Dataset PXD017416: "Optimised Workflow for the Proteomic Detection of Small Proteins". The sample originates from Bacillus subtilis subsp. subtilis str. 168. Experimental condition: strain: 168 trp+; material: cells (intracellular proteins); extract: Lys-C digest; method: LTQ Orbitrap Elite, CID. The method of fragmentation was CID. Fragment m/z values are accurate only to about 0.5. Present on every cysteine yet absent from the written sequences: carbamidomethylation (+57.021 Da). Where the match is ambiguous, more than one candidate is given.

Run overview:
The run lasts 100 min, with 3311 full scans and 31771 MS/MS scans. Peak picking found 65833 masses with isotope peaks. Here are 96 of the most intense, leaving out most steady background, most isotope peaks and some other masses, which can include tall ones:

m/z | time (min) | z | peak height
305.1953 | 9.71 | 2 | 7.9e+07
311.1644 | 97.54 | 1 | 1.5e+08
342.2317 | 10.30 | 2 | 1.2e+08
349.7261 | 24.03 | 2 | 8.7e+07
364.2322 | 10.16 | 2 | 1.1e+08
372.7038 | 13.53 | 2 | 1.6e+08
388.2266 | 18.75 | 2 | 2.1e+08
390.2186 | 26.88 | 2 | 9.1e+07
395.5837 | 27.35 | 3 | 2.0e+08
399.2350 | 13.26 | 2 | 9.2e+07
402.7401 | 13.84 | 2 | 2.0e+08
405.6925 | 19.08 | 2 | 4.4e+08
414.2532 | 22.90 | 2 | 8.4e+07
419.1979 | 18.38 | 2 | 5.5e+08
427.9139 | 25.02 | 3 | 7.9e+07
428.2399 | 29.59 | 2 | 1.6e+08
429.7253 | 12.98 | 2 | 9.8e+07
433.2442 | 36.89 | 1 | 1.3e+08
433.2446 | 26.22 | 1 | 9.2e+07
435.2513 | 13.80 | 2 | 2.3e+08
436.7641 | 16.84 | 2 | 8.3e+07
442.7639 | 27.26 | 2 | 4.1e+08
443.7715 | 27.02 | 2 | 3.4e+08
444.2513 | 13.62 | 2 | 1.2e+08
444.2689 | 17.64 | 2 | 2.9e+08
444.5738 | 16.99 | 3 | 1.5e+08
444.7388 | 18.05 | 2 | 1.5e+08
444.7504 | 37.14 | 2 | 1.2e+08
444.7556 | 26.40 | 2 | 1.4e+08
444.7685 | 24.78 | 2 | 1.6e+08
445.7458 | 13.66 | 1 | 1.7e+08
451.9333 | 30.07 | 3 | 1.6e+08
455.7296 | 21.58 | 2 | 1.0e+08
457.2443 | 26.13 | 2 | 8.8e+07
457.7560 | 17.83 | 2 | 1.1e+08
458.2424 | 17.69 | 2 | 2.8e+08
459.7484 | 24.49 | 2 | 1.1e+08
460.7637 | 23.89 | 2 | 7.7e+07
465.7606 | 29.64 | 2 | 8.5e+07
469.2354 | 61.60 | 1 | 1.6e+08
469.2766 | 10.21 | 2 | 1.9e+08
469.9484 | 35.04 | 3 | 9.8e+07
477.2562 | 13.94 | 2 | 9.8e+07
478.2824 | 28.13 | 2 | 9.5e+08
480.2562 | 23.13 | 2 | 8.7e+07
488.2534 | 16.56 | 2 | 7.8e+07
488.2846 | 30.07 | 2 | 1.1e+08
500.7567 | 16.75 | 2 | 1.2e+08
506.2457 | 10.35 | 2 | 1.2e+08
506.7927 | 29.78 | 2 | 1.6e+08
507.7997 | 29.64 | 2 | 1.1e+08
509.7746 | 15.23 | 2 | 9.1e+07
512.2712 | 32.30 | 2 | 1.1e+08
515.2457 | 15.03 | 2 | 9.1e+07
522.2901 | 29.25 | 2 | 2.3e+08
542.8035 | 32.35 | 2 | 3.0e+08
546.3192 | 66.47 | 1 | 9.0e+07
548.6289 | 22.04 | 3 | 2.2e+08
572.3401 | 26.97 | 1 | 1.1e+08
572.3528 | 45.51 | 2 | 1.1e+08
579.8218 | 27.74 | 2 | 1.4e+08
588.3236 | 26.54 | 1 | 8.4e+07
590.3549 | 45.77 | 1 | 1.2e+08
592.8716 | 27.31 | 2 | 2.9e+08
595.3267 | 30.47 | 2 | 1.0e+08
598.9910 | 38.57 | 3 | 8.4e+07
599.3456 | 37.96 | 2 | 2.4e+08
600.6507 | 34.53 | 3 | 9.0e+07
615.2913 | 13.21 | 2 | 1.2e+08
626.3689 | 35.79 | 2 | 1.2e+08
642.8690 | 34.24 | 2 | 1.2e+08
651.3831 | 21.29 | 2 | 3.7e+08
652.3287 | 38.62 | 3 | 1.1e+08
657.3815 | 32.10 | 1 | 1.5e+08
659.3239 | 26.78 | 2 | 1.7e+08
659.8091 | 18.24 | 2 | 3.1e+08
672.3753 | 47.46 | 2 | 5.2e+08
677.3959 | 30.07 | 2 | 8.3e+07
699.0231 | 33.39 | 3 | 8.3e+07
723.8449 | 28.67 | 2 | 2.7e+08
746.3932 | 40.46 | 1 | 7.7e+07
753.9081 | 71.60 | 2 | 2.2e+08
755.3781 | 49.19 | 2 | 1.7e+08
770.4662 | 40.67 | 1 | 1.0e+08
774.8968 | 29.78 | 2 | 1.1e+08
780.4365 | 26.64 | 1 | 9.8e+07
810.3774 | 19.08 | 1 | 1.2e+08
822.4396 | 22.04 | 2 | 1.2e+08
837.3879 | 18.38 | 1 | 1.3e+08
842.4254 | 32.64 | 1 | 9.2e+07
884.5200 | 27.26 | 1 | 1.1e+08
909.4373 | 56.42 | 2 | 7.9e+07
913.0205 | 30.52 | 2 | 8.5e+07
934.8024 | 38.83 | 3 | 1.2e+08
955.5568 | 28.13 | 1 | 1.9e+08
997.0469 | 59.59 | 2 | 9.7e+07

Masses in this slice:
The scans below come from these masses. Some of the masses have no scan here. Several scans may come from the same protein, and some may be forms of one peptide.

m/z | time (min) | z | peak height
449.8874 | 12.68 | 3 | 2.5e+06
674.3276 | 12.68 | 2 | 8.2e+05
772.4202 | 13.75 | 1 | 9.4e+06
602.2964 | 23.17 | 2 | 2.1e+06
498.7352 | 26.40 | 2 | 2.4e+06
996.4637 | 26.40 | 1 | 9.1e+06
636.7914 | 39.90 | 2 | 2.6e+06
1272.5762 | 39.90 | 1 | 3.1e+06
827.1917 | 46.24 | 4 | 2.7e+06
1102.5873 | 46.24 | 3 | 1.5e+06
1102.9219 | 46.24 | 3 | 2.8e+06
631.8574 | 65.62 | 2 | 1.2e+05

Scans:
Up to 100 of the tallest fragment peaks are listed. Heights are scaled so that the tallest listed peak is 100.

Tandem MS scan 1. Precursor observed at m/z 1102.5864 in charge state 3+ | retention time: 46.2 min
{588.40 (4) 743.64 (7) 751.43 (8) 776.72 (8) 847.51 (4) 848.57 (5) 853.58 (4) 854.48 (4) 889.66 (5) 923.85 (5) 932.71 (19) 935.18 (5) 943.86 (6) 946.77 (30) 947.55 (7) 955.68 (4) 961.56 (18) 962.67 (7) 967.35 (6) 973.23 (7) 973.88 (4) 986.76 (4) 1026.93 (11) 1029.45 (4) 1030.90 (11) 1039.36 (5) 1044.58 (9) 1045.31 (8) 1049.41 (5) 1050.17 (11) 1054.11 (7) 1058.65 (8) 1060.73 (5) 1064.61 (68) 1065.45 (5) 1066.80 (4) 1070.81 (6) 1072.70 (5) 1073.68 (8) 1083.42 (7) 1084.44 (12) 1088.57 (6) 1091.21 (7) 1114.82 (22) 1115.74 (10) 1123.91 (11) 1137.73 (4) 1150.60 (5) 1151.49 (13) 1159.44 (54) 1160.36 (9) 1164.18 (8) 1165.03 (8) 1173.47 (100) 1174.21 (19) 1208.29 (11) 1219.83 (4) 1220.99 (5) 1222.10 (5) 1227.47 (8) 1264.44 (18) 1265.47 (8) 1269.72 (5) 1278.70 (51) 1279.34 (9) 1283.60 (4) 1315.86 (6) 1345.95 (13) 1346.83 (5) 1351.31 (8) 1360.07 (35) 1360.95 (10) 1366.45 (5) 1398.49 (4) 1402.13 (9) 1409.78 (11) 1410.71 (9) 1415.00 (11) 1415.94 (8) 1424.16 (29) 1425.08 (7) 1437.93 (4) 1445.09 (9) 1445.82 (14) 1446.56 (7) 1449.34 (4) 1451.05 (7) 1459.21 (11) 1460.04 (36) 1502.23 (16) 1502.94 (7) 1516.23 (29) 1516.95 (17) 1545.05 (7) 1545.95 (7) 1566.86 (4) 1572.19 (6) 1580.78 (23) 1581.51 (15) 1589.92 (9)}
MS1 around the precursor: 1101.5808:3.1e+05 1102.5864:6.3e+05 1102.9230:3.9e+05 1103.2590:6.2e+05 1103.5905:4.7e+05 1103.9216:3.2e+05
Ranked matches: {"DIHTTREWIIRNCPVPVGTVPIYQALEK": "99%"}
Labelled peaks: 588.40 (y5); 751.43 (y6 +Y); 961.56 (y8 +PI); 1060.73 (y9 +V); 1026.93 (y26³⁺); 1039.36 (b8); 946.77 (b15²⁺); 1044.58 (b17²⁺ +PV); 1123.91 (b19²⁺ +GT); 1173.47 (b20²⁺ +V); 1360.07 (b23²⁺ +PIY); 1424.16 (b24²⁺ +Q); 1459.21 (b25²⁺ +A); 1516.23 (b26²⁺ +L); 1580.78 (b27²⁺ +E); 1114.82 (b19-H2O²⁺); 1415.00 (b24-H2O²⁺ or y13); 962.67 (y8 M+1)

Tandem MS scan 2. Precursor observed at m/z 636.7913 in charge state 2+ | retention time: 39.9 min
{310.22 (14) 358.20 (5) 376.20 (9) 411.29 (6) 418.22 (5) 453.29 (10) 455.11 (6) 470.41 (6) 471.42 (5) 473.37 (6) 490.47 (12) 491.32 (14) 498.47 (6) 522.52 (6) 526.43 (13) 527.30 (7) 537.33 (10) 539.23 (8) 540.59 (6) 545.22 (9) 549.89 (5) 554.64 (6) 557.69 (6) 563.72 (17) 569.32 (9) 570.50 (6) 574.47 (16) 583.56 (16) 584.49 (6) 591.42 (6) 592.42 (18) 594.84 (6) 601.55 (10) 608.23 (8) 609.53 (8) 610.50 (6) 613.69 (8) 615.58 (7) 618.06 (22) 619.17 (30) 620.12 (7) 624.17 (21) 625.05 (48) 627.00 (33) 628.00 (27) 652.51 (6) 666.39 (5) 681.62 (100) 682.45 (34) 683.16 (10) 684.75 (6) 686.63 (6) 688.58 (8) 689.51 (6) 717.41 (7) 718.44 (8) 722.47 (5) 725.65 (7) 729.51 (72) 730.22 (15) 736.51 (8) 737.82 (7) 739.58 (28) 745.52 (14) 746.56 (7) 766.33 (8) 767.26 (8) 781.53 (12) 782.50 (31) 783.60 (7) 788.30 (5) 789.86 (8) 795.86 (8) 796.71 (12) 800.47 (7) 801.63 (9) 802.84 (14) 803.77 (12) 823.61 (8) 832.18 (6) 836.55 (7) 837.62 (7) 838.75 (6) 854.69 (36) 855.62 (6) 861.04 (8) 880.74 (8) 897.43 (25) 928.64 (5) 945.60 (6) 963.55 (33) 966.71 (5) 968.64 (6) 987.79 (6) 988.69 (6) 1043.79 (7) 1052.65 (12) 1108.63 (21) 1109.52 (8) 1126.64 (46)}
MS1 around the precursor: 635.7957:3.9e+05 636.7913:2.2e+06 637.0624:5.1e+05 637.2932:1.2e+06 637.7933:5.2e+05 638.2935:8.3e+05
Ranked matches: {"EFVDTGSNLYQ": "99%"}
Labelled peaks: 310.22 (y2 +YQ); 537.33 (y4 +NL); 681.62 (y6 +GS); 782.50 (y7 +T); 897.43 (y8 +D); 376.20 (b3 +EFV); 491.32 (b4 +D); 592.42 (b5 +T); 736.51 (b7 +GS); 963.55 (b9 +NL); 1126.64 (b10 +Y); 358.20 (b3-H2O); 473.37 (b4-H2O); 718.44 (b7-H2O); 945.60 (b9-H2O); 1108.63 (b10-H2O); 682.45 (y6 M+1); 783.60 (y7 M+1)

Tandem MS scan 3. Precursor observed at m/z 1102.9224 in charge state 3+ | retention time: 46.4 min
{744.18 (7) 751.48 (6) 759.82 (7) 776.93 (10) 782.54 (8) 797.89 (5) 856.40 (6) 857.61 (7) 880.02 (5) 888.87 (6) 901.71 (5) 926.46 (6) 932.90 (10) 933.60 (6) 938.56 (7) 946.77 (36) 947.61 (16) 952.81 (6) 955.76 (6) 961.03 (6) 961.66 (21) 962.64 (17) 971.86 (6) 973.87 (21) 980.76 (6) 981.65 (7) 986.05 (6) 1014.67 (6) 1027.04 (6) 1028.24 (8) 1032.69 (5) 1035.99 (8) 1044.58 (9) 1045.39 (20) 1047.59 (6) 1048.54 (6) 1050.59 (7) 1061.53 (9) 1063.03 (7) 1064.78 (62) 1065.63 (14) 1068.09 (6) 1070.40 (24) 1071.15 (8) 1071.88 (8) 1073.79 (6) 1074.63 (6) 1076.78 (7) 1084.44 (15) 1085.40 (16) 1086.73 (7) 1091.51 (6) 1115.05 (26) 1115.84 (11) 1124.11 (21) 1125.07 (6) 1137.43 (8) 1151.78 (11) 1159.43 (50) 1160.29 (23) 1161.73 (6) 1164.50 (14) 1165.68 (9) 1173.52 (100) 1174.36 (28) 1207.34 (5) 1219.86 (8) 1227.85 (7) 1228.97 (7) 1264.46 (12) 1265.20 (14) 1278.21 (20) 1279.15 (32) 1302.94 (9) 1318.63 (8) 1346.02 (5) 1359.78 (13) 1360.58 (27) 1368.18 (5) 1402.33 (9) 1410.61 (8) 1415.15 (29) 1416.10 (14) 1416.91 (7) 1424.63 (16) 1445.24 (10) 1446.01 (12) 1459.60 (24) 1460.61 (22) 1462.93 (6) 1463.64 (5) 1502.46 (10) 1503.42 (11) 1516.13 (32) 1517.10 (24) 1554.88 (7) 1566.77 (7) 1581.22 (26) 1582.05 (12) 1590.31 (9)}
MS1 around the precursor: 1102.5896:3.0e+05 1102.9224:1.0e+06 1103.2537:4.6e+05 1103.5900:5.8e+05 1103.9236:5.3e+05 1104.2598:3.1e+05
Ranked matches: {"DIHTTREWIIRNCPVPVGTVPIYQALEK via the M+1 peak": "65%", "DIHTTREWIIRN[Deamidated]CPVPVGTVPIYQALEK": "10%", "DIHTTREWIIRNCPVPVGTVPIYQ[Deamidated]ALEK": "5%", "something else": "20%"}
Labelled peaks for the leading candidate: 751.48 (y6); 961.66 (y8 +PI); 1161.73 (y10 +TV); 946.77 (b15²⁺); 1044.58 (b17²⁺ +PV); 1173.52 (b20²⁺ +GTV); 1278.21 (b22²⁺ +PI); 1359.78 (b23²⁺ +Y); 1459.60 (b25²⁺ +QA); 1516.13 (b26²⁺ +L)

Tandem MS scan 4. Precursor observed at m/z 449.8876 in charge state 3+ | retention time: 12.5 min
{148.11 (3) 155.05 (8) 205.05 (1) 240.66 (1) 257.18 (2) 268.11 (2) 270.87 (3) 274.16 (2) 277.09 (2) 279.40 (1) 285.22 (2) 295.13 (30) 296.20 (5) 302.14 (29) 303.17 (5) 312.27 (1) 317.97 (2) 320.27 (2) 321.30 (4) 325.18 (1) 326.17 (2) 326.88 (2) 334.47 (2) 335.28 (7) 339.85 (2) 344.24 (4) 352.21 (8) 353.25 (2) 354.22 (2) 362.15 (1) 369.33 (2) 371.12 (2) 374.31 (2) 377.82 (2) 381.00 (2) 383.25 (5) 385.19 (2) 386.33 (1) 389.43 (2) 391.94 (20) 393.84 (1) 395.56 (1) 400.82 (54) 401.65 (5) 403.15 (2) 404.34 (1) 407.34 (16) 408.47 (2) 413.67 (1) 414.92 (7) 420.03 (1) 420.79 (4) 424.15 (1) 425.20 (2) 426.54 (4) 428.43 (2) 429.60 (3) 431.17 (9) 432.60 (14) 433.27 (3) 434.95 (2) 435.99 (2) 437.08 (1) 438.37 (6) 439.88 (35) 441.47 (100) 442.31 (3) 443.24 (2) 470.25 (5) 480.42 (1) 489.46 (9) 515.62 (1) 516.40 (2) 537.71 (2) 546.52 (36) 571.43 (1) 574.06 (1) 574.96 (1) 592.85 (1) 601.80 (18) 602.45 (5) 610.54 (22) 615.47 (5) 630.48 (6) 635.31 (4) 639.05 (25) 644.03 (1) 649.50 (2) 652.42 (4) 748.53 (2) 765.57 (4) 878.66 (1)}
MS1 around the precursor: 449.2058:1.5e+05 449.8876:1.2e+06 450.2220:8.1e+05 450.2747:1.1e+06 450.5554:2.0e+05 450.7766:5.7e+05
Ranked matches: {"AGQNVTQMHYAK": "99%"}
Labelled peaks: 389.43 (y6²⁺); 439.88 (y7²⁺ +T); 489.46 (y8²⁺ +V); 546.52 (y9²⁺ +N); 610.54 (y10²⁺ +Q); 639.05 (y11²⁺ +G); 257.18 (b3 +AGQ); 371.12 (b4 +N); 470.25 (b5 +V); 431.17 (y7-NH3²⁺ or y7-H2O²⁺)

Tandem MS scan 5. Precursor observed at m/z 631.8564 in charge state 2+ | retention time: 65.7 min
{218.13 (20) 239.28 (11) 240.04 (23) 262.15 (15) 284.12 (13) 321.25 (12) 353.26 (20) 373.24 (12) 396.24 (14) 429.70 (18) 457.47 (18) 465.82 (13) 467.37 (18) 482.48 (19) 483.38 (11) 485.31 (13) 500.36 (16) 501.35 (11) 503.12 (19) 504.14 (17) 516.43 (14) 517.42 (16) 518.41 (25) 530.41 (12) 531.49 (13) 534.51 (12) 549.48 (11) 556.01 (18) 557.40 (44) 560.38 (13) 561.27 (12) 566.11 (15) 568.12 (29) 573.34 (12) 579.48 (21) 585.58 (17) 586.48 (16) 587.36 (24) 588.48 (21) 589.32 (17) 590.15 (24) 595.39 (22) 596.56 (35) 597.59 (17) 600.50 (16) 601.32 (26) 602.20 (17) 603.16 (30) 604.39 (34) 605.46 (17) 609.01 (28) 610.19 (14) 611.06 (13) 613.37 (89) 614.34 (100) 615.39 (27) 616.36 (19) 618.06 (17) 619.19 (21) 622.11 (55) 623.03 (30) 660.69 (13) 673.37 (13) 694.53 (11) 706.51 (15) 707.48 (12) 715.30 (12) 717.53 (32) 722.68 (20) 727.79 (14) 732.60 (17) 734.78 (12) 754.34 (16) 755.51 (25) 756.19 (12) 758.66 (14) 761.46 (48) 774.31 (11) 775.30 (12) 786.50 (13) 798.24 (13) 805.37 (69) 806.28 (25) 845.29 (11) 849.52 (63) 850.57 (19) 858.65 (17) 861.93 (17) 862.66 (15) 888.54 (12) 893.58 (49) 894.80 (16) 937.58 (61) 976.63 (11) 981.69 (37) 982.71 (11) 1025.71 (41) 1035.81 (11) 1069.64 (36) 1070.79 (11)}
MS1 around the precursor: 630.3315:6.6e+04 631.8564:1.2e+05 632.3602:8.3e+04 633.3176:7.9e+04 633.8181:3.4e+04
Ranked matches: no confident match

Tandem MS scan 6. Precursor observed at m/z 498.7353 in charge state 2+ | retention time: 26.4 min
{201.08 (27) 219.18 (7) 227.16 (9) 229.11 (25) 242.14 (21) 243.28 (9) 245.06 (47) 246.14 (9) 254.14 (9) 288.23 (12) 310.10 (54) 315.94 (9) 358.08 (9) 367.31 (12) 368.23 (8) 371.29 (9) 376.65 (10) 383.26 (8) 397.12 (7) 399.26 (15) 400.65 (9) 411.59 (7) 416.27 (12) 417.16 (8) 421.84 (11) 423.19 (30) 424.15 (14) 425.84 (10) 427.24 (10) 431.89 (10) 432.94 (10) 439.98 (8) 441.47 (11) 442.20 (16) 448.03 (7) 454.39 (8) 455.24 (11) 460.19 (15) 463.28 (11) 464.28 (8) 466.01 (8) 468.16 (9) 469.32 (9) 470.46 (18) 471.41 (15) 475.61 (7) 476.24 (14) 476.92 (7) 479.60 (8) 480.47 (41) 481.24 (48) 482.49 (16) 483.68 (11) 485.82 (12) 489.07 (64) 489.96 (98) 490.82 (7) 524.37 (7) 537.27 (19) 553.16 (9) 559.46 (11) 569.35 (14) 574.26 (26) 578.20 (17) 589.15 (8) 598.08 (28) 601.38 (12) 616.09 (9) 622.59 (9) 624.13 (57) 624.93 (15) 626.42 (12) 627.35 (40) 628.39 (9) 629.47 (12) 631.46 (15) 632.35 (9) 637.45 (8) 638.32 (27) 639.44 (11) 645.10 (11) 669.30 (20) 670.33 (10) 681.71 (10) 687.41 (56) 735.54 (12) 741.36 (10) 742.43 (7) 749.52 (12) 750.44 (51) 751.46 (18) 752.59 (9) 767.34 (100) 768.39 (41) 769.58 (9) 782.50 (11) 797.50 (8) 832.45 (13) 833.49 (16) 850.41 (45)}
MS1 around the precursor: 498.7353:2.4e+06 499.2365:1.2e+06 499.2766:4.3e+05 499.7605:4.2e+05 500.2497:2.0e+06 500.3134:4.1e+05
Compared with scan 2, this peptide measures about 276.11 Da lighter. Shared peaks include scan 2's y2 and y4. Moved by the same mass: that scan's b7 to 460.19 (b5 here), b9 to 687.41 (b7 here), b10 to 850.41 (b8 here).
Ranked matches: {"VDTGSNLYQ": "99%"}
Labelled peaks: 310.10 (y2 +YQ); 423.19 (y3 +L); 537.27 (y4 +N); 624.13 (y5 +S); 460.19 (b5); 574.26 (b6 +N); 687.41 (b7 +L); 850.41 (b8 +Y); 442.20 (b5-H2O); 669.30 (b7-H2O); 288.23 (a3); 489.96 (p-H2O²⁺)

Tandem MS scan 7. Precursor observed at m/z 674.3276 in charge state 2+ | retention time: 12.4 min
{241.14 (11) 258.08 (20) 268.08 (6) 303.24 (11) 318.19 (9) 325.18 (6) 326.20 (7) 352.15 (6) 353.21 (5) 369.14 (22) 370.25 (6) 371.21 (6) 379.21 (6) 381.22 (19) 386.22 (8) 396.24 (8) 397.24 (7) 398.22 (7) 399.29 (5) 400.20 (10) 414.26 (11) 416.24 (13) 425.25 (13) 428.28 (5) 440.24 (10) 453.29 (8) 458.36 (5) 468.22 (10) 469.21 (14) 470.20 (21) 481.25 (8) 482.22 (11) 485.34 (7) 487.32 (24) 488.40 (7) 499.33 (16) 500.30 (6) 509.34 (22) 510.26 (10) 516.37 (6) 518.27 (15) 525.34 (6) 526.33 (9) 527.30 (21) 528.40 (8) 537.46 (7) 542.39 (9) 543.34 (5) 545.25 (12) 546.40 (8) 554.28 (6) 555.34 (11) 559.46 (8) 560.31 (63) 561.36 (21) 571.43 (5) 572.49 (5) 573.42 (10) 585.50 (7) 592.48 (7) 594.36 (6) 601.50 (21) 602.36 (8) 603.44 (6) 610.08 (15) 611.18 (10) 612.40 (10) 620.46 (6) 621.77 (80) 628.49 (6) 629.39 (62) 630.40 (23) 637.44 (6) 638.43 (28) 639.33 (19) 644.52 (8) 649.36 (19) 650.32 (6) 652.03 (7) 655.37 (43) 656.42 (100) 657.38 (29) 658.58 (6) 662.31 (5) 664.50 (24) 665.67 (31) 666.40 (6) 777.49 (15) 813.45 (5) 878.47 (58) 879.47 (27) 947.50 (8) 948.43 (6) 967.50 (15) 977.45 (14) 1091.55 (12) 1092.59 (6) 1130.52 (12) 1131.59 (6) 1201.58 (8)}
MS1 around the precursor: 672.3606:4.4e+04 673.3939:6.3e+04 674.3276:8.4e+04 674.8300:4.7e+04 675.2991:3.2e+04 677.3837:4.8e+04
Ranked matches: {"AGQNVTQMHYAK": "99%"}
Labelled peaks: 381.22 (y3 +YAK); 518.27 (y4 +H); 649.36 (y5 +M); 777.49 (y6 +Q); 878.47 (y7 +T); 977.45 (y8 +V); 1091.55 (y9 +N); 470.20 (b5); 571.43 (b6 +T); 967.50 (b9 +QMH); 1130.52 (b10 +Y); 1201.58 (b11 +A); 453.29 (b5-NH3); 554.28 (b6-NH3); 813.45 (b8-NH3); 601.50 (b11²⁺ or y10-H2O²⁺); 665.67 (p-H2O²⁺); 650.32 (y5 M+1); 879.47 (y7 M+1); 1092.59 (y9 M+1); 1131.59 (b10 M+1)

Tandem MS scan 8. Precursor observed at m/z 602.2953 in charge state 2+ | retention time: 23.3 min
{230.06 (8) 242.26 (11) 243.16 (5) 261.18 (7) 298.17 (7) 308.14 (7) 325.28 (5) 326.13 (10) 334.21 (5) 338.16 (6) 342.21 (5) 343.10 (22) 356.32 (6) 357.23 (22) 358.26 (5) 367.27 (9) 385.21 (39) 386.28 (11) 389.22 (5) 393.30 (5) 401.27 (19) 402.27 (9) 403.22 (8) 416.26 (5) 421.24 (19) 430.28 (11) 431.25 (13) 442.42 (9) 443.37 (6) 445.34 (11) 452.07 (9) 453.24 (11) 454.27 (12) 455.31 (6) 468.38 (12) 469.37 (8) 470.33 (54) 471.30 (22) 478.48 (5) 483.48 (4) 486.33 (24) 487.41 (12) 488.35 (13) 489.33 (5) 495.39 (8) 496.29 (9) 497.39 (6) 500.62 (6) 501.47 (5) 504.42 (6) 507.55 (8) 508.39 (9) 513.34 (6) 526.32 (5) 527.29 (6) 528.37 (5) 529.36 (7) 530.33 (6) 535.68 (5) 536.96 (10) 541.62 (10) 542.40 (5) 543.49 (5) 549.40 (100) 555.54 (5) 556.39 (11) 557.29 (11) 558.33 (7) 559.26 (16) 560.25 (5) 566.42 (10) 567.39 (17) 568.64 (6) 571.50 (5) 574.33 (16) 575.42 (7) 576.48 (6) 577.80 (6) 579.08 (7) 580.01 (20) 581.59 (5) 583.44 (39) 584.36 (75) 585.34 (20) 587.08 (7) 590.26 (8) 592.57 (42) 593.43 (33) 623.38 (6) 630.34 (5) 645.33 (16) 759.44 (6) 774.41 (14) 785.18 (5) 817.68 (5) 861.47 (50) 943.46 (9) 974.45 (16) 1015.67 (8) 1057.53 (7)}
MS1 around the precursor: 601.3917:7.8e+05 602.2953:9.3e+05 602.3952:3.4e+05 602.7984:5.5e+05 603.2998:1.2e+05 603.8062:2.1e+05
Ranked matches: {"NDLSEAEAINK": "99%"}
Labelled peaks: 261.18 (y2 +NK); 445.34 (y4 +AI); 574.33 (y5 +E); 645.33 (y6 +A); 774.41 (y7 +E); 861.47 (y8 +S); 431.25 (y8²⁺); 974.45 (y9 +L); 230.06 (b2 +ND); 343.10 (b3 +L); 430.28 (b4 +S); 559.26 (b5 +E); 630.34 (b6 +A); 759.44 (b7 +E); 943.46 (b9 +AI); 1057.53 (b10 +N); 356.32 (y3-H2O); 357.23 (y3-NH3); 557.29 (y5-NH3); 326.13 (b3-NH3); 358.26 (y3-NH3 M+1); 560.25 (b5 M+1); 575.42 (y5 M+1)

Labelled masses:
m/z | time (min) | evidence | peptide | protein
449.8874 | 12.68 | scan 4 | AGQNVTQMHYAK | thiC
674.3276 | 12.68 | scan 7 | AGQNVTQMHYAK | thiC
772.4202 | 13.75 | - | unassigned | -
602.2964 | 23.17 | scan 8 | NDLSEAEAINK | thiC
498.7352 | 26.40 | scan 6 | VDTGSNLYQ | thiC
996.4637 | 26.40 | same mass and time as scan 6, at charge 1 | VDTGSNLYQ | thiC
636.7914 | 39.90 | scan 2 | EFVDTGSNLYQ | thiC
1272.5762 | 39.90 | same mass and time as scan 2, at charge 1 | EFVDTGSNLYQ | thiC
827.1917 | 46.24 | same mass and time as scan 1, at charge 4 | DIHTTREWIIRNCPVPVGTVPIYQALEK | thiC
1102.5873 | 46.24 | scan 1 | DIHTTREWIIRNCPVPVGTVPIYQALEK | thiC
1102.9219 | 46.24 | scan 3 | DIHTTREWIIRNCPVPVGTVPIYQALEK via the M+1 peak (uncertain) | thiC, if the peptide is right
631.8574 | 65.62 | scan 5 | unassigned | -

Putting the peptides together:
- Scans 1, 2, 4, 6, 7 and 8: 5 peptides of Phosphomethylpyrimidine synthase (thiC, P45740). These scans cover residues 128-139, 233-260, 562-572 and 580-590 of its 590 residues. Scan 3 may belong here too.